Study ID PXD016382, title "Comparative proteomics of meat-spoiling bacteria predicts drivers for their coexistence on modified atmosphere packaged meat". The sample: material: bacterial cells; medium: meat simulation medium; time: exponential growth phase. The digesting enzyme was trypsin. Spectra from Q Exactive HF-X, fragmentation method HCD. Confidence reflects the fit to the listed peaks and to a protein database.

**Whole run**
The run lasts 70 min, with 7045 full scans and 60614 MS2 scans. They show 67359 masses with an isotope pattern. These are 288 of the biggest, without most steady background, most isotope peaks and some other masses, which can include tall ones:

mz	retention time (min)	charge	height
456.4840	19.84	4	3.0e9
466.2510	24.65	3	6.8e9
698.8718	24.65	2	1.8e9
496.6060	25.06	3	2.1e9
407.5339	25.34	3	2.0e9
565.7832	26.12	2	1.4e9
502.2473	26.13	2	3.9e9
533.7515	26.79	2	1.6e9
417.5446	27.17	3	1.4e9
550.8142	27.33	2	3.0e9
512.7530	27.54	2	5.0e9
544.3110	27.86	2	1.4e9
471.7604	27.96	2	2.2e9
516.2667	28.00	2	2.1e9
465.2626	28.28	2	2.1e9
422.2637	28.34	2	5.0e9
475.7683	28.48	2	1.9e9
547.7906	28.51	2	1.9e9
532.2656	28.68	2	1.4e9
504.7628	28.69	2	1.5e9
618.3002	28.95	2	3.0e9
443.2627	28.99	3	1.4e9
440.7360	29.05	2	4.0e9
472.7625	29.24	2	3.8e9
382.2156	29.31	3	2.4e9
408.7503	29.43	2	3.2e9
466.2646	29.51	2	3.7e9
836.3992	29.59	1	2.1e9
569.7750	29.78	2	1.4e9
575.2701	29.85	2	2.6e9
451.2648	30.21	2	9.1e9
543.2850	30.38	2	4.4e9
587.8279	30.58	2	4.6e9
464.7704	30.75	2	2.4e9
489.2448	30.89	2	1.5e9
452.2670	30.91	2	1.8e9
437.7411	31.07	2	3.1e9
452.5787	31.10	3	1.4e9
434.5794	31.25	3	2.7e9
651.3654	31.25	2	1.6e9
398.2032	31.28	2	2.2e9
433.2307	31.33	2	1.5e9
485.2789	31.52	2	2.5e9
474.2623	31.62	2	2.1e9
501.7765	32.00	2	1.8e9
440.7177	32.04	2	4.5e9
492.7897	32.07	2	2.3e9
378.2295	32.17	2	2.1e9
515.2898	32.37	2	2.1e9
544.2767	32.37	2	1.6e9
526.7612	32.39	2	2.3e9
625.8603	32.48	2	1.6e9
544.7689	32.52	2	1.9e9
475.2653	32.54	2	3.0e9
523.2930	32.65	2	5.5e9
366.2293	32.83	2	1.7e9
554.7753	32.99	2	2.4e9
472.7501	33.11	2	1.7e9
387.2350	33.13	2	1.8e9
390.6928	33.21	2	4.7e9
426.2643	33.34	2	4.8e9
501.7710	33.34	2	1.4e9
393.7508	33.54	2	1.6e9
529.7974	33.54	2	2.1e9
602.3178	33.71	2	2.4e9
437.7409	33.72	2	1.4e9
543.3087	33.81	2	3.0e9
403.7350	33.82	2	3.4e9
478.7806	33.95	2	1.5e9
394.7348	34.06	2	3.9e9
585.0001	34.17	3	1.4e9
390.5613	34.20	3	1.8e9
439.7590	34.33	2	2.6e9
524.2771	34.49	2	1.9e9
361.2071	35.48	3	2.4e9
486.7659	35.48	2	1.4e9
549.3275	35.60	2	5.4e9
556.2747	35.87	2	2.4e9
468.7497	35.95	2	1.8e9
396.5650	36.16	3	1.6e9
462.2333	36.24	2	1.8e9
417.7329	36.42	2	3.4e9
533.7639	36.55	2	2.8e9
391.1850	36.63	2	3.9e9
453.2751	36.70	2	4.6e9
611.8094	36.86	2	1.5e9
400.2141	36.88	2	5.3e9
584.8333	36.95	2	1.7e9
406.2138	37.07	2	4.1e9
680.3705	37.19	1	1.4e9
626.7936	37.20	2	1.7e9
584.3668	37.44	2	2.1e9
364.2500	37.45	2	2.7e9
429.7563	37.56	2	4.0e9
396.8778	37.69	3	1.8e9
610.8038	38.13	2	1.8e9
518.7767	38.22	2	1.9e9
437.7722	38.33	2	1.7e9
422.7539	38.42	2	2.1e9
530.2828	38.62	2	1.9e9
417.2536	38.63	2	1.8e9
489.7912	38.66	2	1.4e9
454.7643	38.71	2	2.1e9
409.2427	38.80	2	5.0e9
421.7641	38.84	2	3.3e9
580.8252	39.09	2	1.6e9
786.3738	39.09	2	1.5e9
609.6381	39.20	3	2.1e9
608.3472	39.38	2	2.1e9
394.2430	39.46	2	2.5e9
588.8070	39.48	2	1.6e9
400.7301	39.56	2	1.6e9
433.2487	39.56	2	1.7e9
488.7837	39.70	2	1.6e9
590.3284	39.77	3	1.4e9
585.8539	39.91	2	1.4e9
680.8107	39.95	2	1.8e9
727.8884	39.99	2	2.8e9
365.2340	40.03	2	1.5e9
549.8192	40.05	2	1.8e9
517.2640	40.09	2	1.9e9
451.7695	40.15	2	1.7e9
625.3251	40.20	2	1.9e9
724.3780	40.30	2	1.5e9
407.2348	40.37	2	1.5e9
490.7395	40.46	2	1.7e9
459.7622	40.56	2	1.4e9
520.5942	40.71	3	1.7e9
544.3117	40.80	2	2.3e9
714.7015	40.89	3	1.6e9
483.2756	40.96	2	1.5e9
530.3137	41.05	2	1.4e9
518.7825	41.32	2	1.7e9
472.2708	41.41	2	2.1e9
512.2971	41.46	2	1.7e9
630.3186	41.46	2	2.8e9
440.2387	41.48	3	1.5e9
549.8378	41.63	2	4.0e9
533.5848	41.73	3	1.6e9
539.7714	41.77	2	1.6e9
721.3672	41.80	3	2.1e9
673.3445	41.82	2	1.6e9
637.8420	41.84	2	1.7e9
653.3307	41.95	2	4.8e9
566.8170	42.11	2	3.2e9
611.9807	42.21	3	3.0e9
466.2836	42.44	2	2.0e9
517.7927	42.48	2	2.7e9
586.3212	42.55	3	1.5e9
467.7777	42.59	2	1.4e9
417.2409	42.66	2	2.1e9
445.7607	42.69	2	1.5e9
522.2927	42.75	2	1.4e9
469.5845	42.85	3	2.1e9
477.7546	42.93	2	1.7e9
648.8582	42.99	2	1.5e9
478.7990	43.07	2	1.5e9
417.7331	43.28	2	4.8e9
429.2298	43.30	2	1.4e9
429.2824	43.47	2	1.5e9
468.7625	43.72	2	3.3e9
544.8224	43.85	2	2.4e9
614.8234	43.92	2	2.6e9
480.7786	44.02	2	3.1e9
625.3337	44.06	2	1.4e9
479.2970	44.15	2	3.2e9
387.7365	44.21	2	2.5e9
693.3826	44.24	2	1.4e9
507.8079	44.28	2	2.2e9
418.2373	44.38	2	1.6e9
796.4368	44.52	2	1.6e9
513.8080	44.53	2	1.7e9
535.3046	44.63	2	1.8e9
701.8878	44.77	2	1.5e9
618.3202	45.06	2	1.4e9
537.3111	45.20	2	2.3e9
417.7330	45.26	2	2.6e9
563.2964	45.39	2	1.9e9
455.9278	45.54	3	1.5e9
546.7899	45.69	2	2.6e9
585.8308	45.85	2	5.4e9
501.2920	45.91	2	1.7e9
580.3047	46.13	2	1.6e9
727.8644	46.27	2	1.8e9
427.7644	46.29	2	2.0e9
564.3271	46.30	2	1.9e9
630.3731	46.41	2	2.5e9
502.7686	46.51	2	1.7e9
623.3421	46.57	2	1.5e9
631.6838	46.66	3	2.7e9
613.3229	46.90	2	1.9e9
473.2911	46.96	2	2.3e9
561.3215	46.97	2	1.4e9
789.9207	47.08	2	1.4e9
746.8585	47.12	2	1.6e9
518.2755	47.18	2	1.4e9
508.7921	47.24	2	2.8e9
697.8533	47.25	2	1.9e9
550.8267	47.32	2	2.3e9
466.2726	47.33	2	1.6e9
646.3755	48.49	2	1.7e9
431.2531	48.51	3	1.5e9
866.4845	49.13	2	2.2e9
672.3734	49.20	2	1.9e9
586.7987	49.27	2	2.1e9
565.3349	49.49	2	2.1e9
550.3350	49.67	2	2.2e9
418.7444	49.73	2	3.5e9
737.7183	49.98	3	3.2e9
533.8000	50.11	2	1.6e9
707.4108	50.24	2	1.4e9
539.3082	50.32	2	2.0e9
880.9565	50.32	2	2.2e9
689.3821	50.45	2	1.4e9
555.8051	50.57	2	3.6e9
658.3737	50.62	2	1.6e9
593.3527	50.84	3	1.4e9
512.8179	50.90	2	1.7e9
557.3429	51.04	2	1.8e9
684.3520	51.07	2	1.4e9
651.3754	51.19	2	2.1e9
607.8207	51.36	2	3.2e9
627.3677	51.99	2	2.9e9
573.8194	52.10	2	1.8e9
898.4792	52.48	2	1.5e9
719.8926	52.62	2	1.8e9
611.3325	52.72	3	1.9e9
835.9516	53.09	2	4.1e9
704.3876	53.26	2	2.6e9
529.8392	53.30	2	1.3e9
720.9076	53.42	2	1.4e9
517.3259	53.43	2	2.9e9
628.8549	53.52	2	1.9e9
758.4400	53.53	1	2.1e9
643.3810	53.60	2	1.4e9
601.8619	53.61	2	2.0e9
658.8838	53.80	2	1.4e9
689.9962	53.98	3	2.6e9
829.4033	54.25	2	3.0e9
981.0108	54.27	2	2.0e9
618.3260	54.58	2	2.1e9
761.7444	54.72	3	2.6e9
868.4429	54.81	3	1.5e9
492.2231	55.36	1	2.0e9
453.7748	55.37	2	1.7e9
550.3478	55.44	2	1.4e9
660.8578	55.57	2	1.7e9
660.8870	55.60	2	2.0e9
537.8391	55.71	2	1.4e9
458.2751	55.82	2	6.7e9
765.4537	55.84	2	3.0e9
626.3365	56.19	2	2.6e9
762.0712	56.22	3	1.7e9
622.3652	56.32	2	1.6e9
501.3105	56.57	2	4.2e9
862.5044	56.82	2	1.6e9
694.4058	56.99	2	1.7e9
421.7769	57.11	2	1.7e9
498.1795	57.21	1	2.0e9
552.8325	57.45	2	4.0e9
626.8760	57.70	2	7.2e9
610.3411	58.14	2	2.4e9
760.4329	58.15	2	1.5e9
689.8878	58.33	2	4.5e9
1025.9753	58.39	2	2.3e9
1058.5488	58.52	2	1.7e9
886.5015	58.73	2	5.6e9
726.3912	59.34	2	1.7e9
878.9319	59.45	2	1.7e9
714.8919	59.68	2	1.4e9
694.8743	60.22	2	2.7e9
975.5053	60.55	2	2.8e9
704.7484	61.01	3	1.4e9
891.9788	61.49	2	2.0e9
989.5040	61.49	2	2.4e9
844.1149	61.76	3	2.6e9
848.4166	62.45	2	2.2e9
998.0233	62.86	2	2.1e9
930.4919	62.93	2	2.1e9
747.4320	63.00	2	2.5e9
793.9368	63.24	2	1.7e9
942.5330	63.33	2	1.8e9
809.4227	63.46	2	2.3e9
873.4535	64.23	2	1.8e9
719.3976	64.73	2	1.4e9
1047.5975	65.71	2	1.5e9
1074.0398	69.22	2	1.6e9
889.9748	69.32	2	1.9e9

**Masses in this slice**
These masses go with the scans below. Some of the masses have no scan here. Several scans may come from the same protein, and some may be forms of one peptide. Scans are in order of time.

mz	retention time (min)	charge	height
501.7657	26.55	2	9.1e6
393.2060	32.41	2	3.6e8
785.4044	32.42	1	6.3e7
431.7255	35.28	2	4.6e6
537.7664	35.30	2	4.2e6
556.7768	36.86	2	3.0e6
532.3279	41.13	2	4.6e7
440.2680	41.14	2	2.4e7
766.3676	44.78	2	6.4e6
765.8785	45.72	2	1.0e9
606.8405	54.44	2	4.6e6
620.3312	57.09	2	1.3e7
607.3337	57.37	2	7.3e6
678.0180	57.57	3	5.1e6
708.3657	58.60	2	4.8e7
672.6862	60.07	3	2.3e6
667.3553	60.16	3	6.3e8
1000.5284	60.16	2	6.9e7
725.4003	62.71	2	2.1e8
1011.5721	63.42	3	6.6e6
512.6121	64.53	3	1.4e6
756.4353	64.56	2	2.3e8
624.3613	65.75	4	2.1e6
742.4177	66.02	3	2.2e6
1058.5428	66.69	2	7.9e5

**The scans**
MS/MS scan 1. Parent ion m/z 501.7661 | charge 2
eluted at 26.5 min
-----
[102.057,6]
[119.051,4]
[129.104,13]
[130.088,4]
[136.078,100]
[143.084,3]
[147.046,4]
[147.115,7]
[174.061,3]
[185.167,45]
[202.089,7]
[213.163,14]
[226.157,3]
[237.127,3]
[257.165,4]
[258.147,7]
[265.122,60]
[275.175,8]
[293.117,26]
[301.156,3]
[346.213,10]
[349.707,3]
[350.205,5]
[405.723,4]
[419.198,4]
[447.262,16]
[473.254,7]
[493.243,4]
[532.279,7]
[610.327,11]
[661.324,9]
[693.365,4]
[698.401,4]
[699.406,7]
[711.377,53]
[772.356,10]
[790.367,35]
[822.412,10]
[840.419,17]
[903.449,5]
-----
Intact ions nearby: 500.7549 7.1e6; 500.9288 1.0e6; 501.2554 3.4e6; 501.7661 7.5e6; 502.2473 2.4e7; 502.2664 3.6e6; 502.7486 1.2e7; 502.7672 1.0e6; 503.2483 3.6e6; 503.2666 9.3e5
Hits:
* VIEEGDNVK, 0.99
Ions assigned: Imm-E at 102.06, y1-H2O at 129.10, y1-NH3 at 130.09, y1 at 147.12, a2 at 185.17, b2 at 213.16, y5 at 532.28, y6 at 661.32, y7-H2O at 772.36, y7 at 790.37, y8 at 903.45

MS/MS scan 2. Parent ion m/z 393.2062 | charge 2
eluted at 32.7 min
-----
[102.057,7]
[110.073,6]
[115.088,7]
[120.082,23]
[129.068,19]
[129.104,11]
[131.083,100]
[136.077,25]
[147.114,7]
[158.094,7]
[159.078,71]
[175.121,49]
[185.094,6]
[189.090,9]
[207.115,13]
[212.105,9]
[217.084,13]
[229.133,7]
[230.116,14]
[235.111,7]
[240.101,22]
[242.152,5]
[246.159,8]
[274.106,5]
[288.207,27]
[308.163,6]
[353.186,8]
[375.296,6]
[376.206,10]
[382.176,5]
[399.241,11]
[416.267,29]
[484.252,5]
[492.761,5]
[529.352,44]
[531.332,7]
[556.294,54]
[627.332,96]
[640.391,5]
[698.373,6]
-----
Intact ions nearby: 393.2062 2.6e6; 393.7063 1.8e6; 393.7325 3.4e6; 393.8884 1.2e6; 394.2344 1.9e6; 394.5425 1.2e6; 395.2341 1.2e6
Hits:
* SAAYFAR, 0.99
Ions assigned: Imm-F at 120.08, a2 at 131.08, Imm-Y at 136.08, y1-NH3 at 158.09, b2 at 159.08, y1 at 175.12, int(AY-CO) at 207.12, b3-H2O at 212.11, y2-NH3 at 229.13, b3 at 230.12, int(AY) at 235.11, y2 at 246.16, y3-NH3 at 376.21, y4 at 556.29, y5 at 627.33, y6 at 698.37

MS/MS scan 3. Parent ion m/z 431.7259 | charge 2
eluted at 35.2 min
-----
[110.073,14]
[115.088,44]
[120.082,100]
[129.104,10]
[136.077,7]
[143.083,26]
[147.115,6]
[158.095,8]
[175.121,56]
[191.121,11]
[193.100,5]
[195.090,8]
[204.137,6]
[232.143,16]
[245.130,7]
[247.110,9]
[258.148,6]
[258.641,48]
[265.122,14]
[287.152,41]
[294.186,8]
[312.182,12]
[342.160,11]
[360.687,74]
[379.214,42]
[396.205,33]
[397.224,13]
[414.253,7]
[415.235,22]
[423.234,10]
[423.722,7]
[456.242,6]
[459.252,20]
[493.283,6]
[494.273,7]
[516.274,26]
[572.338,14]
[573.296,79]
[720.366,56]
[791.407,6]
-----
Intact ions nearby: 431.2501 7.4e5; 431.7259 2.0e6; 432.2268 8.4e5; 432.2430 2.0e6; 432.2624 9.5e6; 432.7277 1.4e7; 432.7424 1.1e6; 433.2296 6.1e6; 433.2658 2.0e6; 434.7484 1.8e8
Hits:
* AAFGHFGR, 0.99
Ions assigned: Imm-H at 110.07, a2 at 115.09, Imm-F at 120.08, b2 at 143.08, y1-NH3 at 158.10, y1 at 175.12, int(GH) at 195.09, y2 at 232.14, y4^2 at 258.64, y5^2 at 287.15, int(FGH) at 342.16, y6^2 at 360.69, y3 at 379.21, y7^2 at 396.21, y4 at 516.27, y5 at 573.30, y6 at 720.37, y7 at 791.41

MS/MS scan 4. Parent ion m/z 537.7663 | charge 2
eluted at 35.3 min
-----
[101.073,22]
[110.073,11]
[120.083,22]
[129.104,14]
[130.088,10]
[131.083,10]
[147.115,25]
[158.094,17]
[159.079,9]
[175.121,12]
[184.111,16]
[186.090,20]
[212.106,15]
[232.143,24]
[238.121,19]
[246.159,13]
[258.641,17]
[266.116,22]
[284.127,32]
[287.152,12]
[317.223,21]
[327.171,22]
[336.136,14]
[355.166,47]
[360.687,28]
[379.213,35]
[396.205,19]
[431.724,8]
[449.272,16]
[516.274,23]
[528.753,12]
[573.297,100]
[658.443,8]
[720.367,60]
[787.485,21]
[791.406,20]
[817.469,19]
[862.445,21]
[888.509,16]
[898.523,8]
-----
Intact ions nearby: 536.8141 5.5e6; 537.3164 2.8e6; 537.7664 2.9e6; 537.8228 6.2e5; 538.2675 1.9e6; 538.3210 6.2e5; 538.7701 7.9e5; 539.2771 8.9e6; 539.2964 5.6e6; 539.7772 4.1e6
Against scan 3, the neutral mass is about 212.08 Da heavier. The two peak together, so the shorter may have broken off the longer in the ion source. Shared peaks include that scan's y3, y4, y5, y5^2, y6, y6^2, y7 and y7^2. Moved by the same mass: scan 3's b2 to 355.17 (b4 here).
Hits:
* [-17.0265]-QTAAFGHFGR, 0.99
Ions assigned: Imm-Q at 101.07, Imm-H at 110.07, Imm-F at 120.08, y1-NH3 at 158.09, y1 at 175.12, y2 at 232.14, b3-H2O at 266.12, b3 at 284.13, y5^2 at 287.15, a4 at 327.17, b4 at 355.17, y6^2 at 360.69, y3 at 379.21, y7^2 at 396.21, y8^2 at 431.72, y4 at 516.27, y5 at 573.30, y6 at 720.37, y7 at 791.41, y8 at 862.45

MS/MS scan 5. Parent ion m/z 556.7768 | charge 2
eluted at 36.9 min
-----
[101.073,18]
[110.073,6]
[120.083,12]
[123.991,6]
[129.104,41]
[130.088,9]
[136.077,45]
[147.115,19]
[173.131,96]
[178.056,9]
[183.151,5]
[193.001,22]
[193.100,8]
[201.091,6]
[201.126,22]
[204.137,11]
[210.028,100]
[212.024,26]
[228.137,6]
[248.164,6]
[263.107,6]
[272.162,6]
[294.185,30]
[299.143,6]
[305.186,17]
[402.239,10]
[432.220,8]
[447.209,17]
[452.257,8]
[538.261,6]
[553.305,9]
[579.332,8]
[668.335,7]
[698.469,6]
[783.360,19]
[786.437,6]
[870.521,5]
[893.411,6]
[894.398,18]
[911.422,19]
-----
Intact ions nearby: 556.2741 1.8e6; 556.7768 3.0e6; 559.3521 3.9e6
Hits: no reliable match

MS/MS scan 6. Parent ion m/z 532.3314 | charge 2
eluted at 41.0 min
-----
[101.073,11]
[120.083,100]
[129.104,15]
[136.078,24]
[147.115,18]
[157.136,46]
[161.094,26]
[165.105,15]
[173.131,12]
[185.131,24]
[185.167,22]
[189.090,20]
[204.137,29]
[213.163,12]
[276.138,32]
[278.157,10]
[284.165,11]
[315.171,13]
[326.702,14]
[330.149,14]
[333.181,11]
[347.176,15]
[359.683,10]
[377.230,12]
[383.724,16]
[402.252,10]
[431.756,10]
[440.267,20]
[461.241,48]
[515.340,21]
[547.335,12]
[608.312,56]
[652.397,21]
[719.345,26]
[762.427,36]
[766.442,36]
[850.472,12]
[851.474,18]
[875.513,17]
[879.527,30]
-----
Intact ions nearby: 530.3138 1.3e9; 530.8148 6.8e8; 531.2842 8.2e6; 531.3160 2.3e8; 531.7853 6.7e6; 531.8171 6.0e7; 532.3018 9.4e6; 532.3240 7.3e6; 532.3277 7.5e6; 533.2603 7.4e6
Hits:
* AIINHLNLR, 0.99
Ions assigned: a2 at 157.14, b2 at 185.13, y5^2 at 326.70, y6^2 at 383.72, y3 at 402.25, y7-NH3^2 at 431.76, y7^2 at 440.27, y4 at 515.34, y5 at 652.40, y6 at 766.44, y7 at 879.53

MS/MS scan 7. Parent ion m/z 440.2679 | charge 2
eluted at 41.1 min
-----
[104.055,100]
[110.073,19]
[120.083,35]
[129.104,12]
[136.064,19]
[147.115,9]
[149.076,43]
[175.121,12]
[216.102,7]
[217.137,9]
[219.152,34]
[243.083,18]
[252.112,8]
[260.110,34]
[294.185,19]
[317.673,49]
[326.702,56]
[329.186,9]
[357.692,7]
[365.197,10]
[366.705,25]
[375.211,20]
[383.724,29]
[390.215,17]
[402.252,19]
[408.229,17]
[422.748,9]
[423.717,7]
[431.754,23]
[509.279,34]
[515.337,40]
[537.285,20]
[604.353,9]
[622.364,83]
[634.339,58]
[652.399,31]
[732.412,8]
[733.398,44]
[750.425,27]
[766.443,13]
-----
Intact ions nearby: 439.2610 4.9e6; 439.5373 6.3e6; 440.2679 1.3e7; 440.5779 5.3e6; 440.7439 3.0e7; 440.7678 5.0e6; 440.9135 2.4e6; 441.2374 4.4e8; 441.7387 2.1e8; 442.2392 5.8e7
Against scan 6, the neutral mass is about 184.13 Da lighter. The two peak together, so the shorter may have broken off the longer in the ion source. The peaks in common include scan 6's y3, y4, y5, y5^2, y6 and y6^2.
Hits:
* INHLNLR, 0.95
Ions assigned: Imm-H at 110.07, y1 at 175.12, y5^2 at 326.70, b3 at 365.20, y6-NH3^2 at 375.21, y6^2 at 383.72, y3 at 402.25, parent-NH3^2 at 431.75, y4 at 515.34, y5 at 652.40, y6 at 766.44

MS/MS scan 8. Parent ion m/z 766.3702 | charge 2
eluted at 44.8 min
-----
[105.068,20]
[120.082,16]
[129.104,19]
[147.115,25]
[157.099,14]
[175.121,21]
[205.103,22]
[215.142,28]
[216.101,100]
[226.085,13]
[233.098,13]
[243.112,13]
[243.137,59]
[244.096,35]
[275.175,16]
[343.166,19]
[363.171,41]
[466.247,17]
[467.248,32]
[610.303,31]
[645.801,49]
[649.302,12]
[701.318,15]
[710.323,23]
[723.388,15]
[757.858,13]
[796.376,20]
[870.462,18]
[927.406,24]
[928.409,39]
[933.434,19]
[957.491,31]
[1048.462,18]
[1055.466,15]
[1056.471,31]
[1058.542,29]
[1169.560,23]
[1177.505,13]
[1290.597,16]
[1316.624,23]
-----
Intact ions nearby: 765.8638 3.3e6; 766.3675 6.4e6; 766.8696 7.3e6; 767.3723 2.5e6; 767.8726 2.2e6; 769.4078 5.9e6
Hits: unidentified

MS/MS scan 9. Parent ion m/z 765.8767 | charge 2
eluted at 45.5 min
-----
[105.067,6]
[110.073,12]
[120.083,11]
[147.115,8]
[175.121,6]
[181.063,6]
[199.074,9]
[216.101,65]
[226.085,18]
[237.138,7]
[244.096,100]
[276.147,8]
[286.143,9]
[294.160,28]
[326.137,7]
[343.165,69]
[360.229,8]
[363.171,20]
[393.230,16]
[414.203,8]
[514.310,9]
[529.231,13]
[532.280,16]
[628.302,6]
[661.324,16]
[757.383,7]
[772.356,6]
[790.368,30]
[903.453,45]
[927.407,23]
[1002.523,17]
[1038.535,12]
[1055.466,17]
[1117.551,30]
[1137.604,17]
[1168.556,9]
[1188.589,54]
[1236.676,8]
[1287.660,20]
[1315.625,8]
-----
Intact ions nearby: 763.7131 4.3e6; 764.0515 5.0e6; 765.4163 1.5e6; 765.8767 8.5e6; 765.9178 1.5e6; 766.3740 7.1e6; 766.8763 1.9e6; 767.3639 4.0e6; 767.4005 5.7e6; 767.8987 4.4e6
Compared with scan 1, this peptide measures about 528.22 Da heavier. The peaks in common include scan 1's y1, y5, y6, y7 and y8.
Hits:
* NEVADVIEEGDNVK, 0.99
Ions assigned: y1 at 147.12, a2 at 216.10, b2-H2O at 226.09, b2 at 244.10, int(VAD) at 286.14, b3-NH3 at 326.14, b3 at 343.17, y3 at 360.23, b4 at 414.20, b5 at 529.23, y5 at 532.28, b6 at 628.30, y6 at 661.32, y7-H2O at 772.36, y7 at 790.37, y8 at 903.45, y9 at 1002.52, y10 at 1117.55, y11 at 1188.59, y12 at 1287.66
Probably mixed in: GVHVVTVNDYLSAR, charge 2, m/z 765.42; its peaks: y1 at 175.12, b3 at 294.16, b4 at 393.23, y9 at 1038.54, y10 at 1137.60, y11 at 1236.68

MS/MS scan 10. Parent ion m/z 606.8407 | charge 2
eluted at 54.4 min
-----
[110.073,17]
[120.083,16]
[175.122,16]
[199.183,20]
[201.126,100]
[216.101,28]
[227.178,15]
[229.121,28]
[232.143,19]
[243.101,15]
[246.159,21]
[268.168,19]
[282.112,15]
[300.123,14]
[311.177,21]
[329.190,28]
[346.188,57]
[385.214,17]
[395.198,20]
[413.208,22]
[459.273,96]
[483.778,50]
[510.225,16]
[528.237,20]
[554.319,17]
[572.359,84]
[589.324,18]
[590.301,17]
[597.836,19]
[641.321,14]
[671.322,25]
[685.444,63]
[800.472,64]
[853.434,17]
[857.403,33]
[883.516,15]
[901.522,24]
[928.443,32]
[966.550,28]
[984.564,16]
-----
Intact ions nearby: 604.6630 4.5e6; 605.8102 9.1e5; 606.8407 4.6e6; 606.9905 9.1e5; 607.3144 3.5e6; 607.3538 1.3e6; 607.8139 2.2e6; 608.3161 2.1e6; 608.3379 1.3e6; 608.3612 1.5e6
Hits:
* DLT[-18.0106]TDLLINGR, 0.65
* DLTT[-18.0106]DLLINGR, 0.25
Ions assigned, taking the likeliest candidate: y1 at 175.12, int(LL-CO) at 199.18, a2 at 201.13, int(LL) at 227.18, b2 at 229.12, y2 at 232.14, int(T[-18.0106]TD-H2O) at 282.11, int(T[-18.0106]TD) at 300.12, y3 at 346.19, a4 at 385.21, b4-H2O at 395.20, b4 at 413.21, y4 at 459.27, y9-H2O^2 at 483.78, b5-H2O at 510.23, b5 at 528.24, y5 at 572.36, parent-H2O^2 at 597.84, b6 at 641.32, y6 at 685.44, y7 at 800.47, y8-H2O at 883.52, y8 at 901.52, y9-H2O at 966.55, y9 at 984.56

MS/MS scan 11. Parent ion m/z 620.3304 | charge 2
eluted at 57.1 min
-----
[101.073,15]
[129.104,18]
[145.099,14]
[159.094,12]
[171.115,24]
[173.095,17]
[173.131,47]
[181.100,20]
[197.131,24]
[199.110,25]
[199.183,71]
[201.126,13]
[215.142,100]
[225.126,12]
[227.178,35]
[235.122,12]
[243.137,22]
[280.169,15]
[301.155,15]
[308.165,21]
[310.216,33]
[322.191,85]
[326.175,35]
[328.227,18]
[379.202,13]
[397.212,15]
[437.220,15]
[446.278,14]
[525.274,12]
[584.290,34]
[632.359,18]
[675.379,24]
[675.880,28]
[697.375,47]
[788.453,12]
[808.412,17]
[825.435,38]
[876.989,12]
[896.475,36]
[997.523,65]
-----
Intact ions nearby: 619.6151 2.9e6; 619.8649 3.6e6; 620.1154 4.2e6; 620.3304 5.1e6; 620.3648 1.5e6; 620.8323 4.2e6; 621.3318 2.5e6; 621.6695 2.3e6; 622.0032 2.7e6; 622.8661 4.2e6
Hits:
* EITAQLFDFR, 0.99
Ions assigned: Imm-Q at 101.07, int(TA-CO) at 145.10, int(TA) at 173.10, a2 at 215.14, b2-H2O at 225.13, b2 at 243.14, int(TAQ) at 301.16, y2 at 322.19, b3-H2O at 326.18, b4-H2O at 397.21, y3 at 437.22, b5-H2O at 525.27, y4 at 584.29, y5 at 697.38, y6-NH3 at 808.41, y6 at 825.44, y7 at 896.48, y8 at 997.52

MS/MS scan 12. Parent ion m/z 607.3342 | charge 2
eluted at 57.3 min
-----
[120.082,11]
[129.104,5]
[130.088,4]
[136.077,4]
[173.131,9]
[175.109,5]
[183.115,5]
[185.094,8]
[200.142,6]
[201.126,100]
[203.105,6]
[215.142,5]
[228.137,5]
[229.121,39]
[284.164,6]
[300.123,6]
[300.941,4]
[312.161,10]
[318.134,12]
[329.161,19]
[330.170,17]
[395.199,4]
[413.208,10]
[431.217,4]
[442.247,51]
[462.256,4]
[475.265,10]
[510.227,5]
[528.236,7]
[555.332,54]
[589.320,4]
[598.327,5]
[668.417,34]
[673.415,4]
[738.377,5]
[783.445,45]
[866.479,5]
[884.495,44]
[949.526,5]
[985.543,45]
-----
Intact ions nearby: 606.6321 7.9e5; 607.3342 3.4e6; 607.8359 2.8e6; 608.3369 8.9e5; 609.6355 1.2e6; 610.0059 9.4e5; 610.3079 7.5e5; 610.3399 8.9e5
Hits:
* DLTTDLLIN[-17.0265]GR, 0.70
Ions assigned: int(TT-CO) at 175.11, int(TT-H2O) at 185.09, a2 at 201.13, int(TT) at 203.11, int(LT) at 215.14, b2 at 229.12, int(TTD-H2O) at 300.12, b3-H2O at 312.16, int(TTD) at 318.13, y3 at 329.16, b3 at 330.17, b4-H2O at 413.21, b4 at 431.22, y4 at 442.25, b5-H2O at 528.24, y5 at 555.33, parent-H2O^2 at 598.33, y6 at 668.42, y7 at 783.45, y8-H2O at 866.48, y8 at 884.50, y9 at 985.54

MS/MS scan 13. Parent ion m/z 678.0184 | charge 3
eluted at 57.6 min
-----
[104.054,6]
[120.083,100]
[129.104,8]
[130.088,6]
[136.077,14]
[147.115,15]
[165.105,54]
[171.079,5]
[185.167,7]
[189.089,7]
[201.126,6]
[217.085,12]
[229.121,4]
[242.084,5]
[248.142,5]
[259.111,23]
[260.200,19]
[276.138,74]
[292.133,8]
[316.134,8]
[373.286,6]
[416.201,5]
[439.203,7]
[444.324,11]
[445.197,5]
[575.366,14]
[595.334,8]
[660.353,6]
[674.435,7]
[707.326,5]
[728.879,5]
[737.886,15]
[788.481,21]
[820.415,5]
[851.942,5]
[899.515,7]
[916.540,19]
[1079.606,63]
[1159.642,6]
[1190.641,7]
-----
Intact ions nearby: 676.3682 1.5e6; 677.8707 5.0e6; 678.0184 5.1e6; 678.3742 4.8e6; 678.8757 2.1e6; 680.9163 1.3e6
Hits:
* TDIDLPW[+31.9898]EALDKVDEIK, 0.40
Ions assigned: y1-H2O at 129.10, y1-NH3 at 130.09, y1 at 147.12, a2 at 189.09, b2 at 217.09, y2 at 260.20, b4 at 445.20, y12-H2O^2 at 728.88, y12^2 at 737.89, y14^2 at 851.94, y10 at 1159.64

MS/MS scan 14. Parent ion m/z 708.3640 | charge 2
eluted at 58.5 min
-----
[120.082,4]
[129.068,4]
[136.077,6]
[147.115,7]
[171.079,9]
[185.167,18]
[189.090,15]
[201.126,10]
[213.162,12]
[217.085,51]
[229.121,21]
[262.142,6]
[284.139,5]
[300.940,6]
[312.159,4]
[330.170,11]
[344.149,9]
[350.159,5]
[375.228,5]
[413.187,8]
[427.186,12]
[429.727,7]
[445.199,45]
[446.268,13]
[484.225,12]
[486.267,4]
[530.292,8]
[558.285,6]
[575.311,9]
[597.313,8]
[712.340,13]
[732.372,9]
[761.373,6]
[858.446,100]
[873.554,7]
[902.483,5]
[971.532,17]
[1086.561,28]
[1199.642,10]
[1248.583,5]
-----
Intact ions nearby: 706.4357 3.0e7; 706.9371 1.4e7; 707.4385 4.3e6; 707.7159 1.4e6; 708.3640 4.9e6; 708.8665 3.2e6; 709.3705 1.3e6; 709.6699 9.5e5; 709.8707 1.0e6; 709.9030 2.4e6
Hits:
* TDIDLPWEALDK, 0.99
Ions assigned: y1 at 147.12, a2 at 189.09, int(DI-CO) at 201.13, b2 at 217.09, int(DI) at 229.12, y2 at 262.14, b3-H2O at 312.16, b3 at 330.17, int(DID) at 344.15, y3 at 375.23, int(PWE) at 413.19, b4-H2O at 427.19, y7^2 at 429.73, b4 at 445.20, y4 at 446.27, int(PWEA) at 484.23, y8^2 at 486.27, a5 at 530.29, b5 at 558.29, y5 at 575.31, int(PWEAL) at 597.31, int(PWEALD) at 712.34, y7 at 858.45, y8 at 971.53, y9 at 1086.56, y10 at 1199.64

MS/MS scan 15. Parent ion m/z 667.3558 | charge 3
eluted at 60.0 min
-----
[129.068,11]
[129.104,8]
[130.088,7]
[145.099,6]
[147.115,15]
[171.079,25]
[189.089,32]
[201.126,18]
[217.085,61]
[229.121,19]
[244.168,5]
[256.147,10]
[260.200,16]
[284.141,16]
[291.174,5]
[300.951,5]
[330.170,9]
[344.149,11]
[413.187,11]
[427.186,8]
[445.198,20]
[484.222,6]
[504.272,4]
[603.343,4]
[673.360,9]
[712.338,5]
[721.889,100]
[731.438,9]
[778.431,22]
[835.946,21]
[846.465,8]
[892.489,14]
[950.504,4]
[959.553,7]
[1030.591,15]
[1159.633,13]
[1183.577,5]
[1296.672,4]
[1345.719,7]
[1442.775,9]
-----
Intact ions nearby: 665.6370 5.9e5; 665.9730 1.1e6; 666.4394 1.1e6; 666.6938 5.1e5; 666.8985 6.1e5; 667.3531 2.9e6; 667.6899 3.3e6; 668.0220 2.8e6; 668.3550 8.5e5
Relative to scan 14, the neutral mass is about 584.33 Da heavier. Recurring here: that scan's b2, b3, b4 and y1. Shifted by that mass: that scan's y2 to 846.47 (y7 here), y3 to 959.55 (y8 here), y4 to 1030.59 (y9 here), y5 to 1159.63 (y10 here), y7 to 1442.78 (y12 here).
Hits:
* TDIDLPWEALDKVDEIK, 0.99
Ions assigned: y1-H2O at 129.10, y1-NH3 at 130.09, y1 at 147.12, a2 at 189.09, int(DI-CO) at 201.13, b2 at 217.09, int(DI) at 229.12, int(PW-CO) at 256.15, y2 at 260.20, int(PW) at 284.14, b3 at 330.17, int(DID) at 344.15, int(PWE) at 413.19, b4-H2O at 427.19, b4 at 445.20, int(PWEA) at 484.22, y4 at 504.27, y5 at 603.34, y11^2 at 673.36, int(PWEALD) at 712.34, y12^2 at 721.89, y6 at 731.44, y13^2 at 778.43, y14^2 at 835.95, y7 at 846.47, y15^2 at 892.49, y8 at 959.55, y9 at 1030.59, y10 at 1159.63, y11 at 1345.72, y12 at 1442.78

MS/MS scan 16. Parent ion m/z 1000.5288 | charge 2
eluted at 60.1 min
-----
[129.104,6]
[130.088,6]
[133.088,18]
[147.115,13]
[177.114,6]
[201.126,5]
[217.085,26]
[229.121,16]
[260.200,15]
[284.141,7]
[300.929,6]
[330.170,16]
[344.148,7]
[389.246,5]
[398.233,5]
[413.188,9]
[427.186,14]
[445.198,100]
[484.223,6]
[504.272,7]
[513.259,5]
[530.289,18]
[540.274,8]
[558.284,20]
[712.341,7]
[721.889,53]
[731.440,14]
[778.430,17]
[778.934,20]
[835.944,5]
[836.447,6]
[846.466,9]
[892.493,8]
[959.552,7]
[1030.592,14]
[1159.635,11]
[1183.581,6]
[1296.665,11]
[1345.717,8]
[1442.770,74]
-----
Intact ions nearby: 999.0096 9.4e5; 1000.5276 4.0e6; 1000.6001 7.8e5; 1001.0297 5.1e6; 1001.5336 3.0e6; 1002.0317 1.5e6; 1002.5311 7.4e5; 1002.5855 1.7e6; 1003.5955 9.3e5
Same neutral mass as scan 15, in a different charge state and at about the same time. The peaks in common include that scan's y9, y10, y11, y12, y12^2, y13^2, y14^2 and y15^2.
Hits:
* TDIDLPWEALDKVDEIK, 0.99
Ions assigned: y1-H2O at 129.10, y1-NH3 at 130.09, y1 at 147.12, int(DI-CO) at 201.13, b2 at 217.09, int(DI) at 229.12, y2 at 260.20, int(PW) at 284.14, b3 at 330.17, int(DID) at 344.15, y3 at 389.25, int(PWE) at 413.19, b4-H2O at 427.19, b4 at 445.20, int(PWEA) at 484.22, y4 at 504.27, a5 at 530.29, b5-H2O at 540.27, b5 at 558.28, int(PWEALD) at 712.34, y12^2 at 721.89, y6 at 731.44, y13^2 at 778.43, y13^2 isotope at 778.93, y14^2 at 835.94, y14^2 isotope at 836.45, y7 at 846.47, y15^2 at 892.49, y8 at 959.55, y9 at 1030.59, y10 at 1159.64, y11 at 1345.72, y12 at 1442.77

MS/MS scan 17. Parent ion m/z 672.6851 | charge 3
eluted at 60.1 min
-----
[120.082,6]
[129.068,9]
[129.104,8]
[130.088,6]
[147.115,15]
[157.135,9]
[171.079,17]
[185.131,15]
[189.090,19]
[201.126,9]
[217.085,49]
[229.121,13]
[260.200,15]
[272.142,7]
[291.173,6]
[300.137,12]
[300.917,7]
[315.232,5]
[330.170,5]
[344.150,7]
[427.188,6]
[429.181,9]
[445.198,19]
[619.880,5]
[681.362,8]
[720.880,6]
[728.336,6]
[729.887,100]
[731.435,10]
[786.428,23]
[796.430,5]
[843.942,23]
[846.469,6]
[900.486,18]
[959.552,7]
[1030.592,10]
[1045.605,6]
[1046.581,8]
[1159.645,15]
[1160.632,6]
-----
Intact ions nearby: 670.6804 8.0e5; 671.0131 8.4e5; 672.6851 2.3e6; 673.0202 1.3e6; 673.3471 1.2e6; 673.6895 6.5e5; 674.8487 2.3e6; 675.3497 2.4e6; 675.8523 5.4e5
Relative to scan 15, the neutral mass is about 15.99 Da heavier. The peaks in common include scan 15's b4, y1, y2, y6, y7, y8, y9 and y10. Moved by the same mass, divided by the ion's charge: scan 15's y11^2 to 681.36, y12^2 to 729.89, y13^2 to 786.43, y14^2 to 843.94, y15^2 to 900.49.
Hits:
* TDIDLPW[+15.9949]EALDKVDEIK, 0.75
Ions assigned: y1-H2O at 129.10, y1-NH3 at 130.09, y1 at 147.12, int(AL-CO) at 157.14, int(AL) at 185.13, a2 at 189.09, int(DI-CO) at 201.13, b2 at 217.09, int(DI) at 229.12, y2 at 260.20, int(PW[+15.9949]-CO) at 272.14, int(PW[+15.9949]) at 300.14, b3 at 330.17, int(DID) at 344.15, b4-H2O at 427.19, int(PW[+15.9949]E) at 429.18, b4 at 445.20, y11^2 at 681.36, y12-H2O^2 at 720.88, int(PW[+15.9949]EALD) at 728.34, y12^2 at 729.89, y6 at 731.44, y13^2 at 786.43, y14^2 at 843.94, y7 at 846.47, y15^2 at 900.49, y8 at 959.55, y9 at 1030.59, y10 at 1159.65

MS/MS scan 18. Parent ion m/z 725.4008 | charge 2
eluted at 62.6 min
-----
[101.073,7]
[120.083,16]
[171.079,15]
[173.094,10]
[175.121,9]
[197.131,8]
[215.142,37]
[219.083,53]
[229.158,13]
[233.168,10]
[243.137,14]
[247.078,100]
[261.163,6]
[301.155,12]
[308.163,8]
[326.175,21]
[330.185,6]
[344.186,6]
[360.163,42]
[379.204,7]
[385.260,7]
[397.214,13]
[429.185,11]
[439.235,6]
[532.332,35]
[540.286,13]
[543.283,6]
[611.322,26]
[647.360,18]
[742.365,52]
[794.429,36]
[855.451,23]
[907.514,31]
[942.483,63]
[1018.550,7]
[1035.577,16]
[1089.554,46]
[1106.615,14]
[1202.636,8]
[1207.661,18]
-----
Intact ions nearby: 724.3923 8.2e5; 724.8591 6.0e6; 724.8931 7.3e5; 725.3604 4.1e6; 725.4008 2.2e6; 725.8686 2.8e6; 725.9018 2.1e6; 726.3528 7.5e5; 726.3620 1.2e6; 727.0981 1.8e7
Against scan 11, the neutral mass is about 210.14 Da heavier. Recurring here: scan 11's b2. Moved by the same mass: that scan's y2 to 532.33 (y4 here), y3 to 647.36 (y5 here), y4 to 794.43 (y6 here), y5 to 907.51 (y7 here), y6 to 1035.58 (y8 here).
Hits:
* EITAQLFDFRPL, 0.99
Ions assigned: Imm-Q at 101.07, Imm-F at 120.08, int(TA) at 173.09, a2 at 215.14, y2 at 229.16, int(LF-CO) at 233.17, b2 at 243.14, int(LF) at 261.16, int(TAQ) at 301.16, b3-H2O at 326.18, b3 at 344.19, y3 at 385.26, b4-H2O at 397.21, y4 at 532.33, b5 at 543.28, b10^2 at 611.32, y5 at 647.36, y6 at 794.43, y7 at 907.51, y8-NH3 at 1018.55, y8 at 1035.58, y9 at 1106.62, y10 at 1207.66

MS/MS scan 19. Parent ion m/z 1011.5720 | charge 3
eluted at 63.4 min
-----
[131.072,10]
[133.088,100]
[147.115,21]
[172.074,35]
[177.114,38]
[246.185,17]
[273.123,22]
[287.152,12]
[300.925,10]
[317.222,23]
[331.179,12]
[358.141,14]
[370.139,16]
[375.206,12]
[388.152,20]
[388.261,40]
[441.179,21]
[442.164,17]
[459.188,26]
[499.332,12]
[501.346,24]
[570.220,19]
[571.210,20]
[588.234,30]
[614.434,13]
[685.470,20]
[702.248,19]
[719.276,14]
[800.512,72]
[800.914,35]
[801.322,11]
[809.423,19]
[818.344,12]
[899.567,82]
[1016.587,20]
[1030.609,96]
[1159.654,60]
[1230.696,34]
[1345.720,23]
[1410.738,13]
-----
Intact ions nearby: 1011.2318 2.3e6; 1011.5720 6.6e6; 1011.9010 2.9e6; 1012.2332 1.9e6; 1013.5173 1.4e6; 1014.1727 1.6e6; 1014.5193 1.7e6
Hits: unknown

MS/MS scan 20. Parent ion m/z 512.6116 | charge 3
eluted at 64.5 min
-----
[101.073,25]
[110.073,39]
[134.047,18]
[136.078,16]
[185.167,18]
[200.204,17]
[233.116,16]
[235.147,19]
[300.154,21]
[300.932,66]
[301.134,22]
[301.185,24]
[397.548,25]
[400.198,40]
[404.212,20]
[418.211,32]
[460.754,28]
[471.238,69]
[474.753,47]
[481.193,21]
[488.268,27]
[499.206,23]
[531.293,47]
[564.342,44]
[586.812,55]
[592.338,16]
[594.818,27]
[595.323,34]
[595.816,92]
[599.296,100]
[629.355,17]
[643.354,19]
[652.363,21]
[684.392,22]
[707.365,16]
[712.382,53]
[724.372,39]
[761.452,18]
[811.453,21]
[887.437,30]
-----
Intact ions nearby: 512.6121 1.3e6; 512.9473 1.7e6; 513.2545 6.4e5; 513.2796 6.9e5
Hits:
* RGDAAQLVILELVD + an aluminium ion in place of three protons (+23.958 Da) (site open), 0.90
Ions assigned: Imm-Q at 101.07, y1 at 134.05, y2 at 233.12, b6^2 at 300.15, b4 at 400.20, b5 at 471.24, y4-H2O at 481.19, y4 at 499.21, b11-H2O^2 at 586.81, b11^2 at 595.82, b6 at 599.30, b12-H2O^2 at 643.35, b12^2 at 652.36, a7 at 684.39, y6-H2O at 707.37, b7 at 712.38, b8 at 811.45

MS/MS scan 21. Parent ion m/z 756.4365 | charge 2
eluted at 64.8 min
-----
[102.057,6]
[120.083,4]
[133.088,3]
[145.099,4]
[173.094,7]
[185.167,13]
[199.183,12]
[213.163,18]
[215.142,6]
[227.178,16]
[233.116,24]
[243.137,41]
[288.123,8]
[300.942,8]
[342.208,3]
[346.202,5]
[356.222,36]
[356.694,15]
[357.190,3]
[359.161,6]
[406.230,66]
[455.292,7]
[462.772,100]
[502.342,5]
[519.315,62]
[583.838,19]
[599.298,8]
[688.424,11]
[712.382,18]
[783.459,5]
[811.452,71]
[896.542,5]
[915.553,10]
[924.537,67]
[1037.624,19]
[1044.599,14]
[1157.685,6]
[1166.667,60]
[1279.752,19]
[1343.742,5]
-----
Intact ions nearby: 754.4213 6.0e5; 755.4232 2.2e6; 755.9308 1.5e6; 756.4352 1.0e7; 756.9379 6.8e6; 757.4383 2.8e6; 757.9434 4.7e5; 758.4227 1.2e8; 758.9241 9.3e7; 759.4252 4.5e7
Relative to scan 20, this peptide measures about 23.95 Da lighter. The peaks in common include scan 20's b6, b7, b8 and y2. Moved by the same mass, divided by the ion's charge: that scan's b11^2 to 583.84.
Hits:
* RGDAAQLVILELVD, 0.99
Ions assigned: Imm-E at 102.06, int(LV-CO) at 185.17, int(IL-CO) at 199.18, int(LV) at 213.16, int(LE-CO) at 215.14, int(IL) at 227.18, y2 at 233.12, int(LE) at 243.14, int(ELV) at 342.21, y3 at 346.20, int(ILE) at 356.22, b7^2 at 356.69, b8^2 at 406.23, int(VILE) at 455.29, b9^2 at 462.77, b10^2 at 519.32, b11^2 at 583.84, b6 at 599.30, b7 at 712.38, a8 at 783.46, b8 at 811.45, a9 at 896.54, b9 at 924.54, b10 at 1037.62, b11 at 1166.67, b12 at 1279.75

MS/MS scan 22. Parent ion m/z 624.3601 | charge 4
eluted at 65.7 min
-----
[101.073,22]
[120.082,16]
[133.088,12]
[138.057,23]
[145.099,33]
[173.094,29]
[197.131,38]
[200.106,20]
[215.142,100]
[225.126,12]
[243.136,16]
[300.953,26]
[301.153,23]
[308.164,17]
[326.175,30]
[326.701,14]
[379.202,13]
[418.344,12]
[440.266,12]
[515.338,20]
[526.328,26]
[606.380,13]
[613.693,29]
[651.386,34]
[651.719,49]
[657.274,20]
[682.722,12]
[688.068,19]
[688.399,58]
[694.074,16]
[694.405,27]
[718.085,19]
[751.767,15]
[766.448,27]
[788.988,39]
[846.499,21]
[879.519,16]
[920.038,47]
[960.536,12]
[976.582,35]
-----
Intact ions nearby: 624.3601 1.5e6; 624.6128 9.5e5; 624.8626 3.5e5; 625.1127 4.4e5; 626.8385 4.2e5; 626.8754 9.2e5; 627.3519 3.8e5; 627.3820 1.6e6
Against scan 6, the neutral mass is about 1430.76 Da heavier. The peaks in common include that scan's y4, y5^2, y6, y7 and y7^2.
Hits:
* EITAQLFDFRPLAIINHLNLR, 0.90
Ions assigned: Imm-Q at 101.07, Imm-F at 120.08, int(TA-CO) at 145.10, int(TA) at 173.09, int(AQ) at 200.11, a2 at 215.14, b2-H2O at 225.13, b2 at 243.14, int(TAQ) at 301.15, b3-H2O at 326.18, y5^2 at 326.70, y7^2 at 440.27, y4 at 515.34, y13^3 at 526.33, y15^3 at 613.69, y16^3 at 651.39, y16^3 isotope at 651.72, y17^3 at 694.07, y17^3 isotope at 694.41, y6 at 766.45, y13^2 at 788.99, y14^2 at 846.50, y7 at 879.52, y15^2 at 920.04, y16^2 at 976.58

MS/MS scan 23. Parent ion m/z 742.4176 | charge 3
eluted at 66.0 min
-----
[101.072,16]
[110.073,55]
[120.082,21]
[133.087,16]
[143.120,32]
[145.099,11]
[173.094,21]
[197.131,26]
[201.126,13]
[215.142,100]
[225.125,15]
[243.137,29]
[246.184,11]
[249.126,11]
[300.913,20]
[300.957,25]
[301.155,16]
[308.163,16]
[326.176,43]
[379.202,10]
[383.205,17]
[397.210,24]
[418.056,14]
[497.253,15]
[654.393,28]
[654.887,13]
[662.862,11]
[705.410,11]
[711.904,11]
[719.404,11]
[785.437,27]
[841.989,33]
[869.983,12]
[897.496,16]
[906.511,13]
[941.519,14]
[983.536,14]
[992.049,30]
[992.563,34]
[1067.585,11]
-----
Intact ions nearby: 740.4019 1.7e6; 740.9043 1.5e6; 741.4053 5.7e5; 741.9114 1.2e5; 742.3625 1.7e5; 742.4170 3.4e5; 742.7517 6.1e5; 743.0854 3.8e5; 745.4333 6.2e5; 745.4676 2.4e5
Relative to scan 22, the neutral mass is about 269.18 Da lighter. Shared peaks include that scan's b2. Shifted by that mass, divided by the ion's charge: that scan's y13^2 to 654.39 (y11^2 here), y14^2 to 711.90 (y12^2 here), y15^2 to 785.44 (y13^2 here), y16^2 to 841.99 (y14^2 here).
Hits:
* EITAQLFDFRPLAIINHLN, 0.90
Ions assigned: Imm-Q at 101.07, Imm-H at 110.07, Imm-F at 120.08, int(TA-CO) at 145.10, int(TA) at 173.09, a2 at 215.14, b2-H2O at 225.13, b2 at 243.14, y4^2 at 249.13, int(TAQ) at 301.16, b3-H2O at 326.18, y3 at 383.21, b4-H2O at 397.21, y4 at 497.25, y11^2 at 654.39, y12^2 at 711.90, y13^2 at 785.44, y14^2 at 841.99, y15-NH3^2 at 897.50, y16^2 at 941.52, y17-NH3^2 at 983.54, y17^2 at 992.05

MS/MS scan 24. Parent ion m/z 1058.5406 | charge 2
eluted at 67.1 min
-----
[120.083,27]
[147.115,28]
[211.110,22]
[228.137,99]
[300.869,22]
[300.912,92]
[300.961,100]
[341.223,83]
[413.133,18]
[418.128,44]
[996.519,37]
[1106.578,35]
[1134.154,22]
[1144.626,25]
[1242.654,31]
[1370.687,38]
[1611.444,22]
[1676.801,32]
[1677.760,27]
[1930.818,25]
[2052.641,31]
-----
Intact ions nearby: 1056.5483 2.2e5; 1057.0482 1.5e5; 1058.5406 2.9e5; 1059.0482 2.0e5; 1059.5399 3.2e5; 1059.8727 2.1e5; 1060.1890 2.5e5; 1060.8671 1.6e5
Hits: unassigned

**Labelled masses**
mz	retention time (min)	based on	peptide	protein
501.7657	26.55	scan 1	VIEEGDNVK	rplQ
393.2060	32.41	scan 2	SAAYFAR	metK
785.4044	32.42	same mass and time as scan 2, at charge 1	SAAYFAR	metK
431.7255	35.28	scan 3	AAFGHFGR	metK
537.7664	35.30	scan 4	[-17.0265]-QTAAFGHFGR	metK
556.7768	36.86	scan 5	not assigned	-
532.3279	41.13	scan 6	AIINHLNLR	metK
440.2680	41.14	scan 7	INHLNLR	metK
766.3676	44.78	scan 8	not assigned	-
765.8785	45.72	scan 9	NEVADVIEEGDNVK	rplQ
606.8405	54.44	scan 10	DLT[-18.0106]TDLLINGR (site uncertain)	rplQ
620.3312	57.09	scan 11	EITAQLFDFR	metK
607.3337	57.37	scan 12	DLTTDLLIN[-17.0265]GR (uncertain)	rplQ, if the peptide is right
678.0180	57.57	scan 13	TDIDLPW[+31.9898]EALDKVDEIK (only a guess)	metK, if the peptide is right
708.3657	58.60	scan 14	TDIDLPWEALDK	metK
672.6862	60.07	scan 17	TDIDLPW[+15.9949]EALDKVDEIK (uncertain)	metK, if the peptide is right
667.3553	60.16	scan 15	TDIDLPWEALDKVDEIK	metK
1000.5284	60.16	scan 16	TDIDLPWEALDKVDEIK	metK
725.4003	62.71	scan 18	EITAQLFDFRPL	metK
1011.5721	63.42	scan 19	not assigned	-
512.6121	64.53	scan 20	RGDAAQLVILELVD with an aluminium ion in place of three protons (+23.958 Da); the site is not settled	rplQ
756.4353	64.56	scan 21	RGDAAQLVILELVD	rplQ
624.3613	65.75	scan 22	EITAQLFDFRPLAIINHLNLR	metK
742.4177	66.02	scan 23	EITAQLFDFRPLAIINHLN	metK
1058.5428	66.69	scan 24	not assigned	-

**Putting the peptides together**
- Scans 1, 9, 10, 20 and 21: 4 peptides of Large ribosomal subunit protein bL17 (rplQ, A0A9Q3XV13). These scans cover residues 19-29, 68-81 and 114-127 of its 127 residues. Scan 12 may belong here too.
- Scans 2, 3, 4, 6, 7, 11, 14, 15, 16, 18, 22 and 23: 11 peptides of S-adenosylmethionine synthase (metK, A0A9Q3XTL1). These scans cover residues 276-282, 330-350 and 356-382 of its 385 residues. Scans 13 and 17 may belong here too.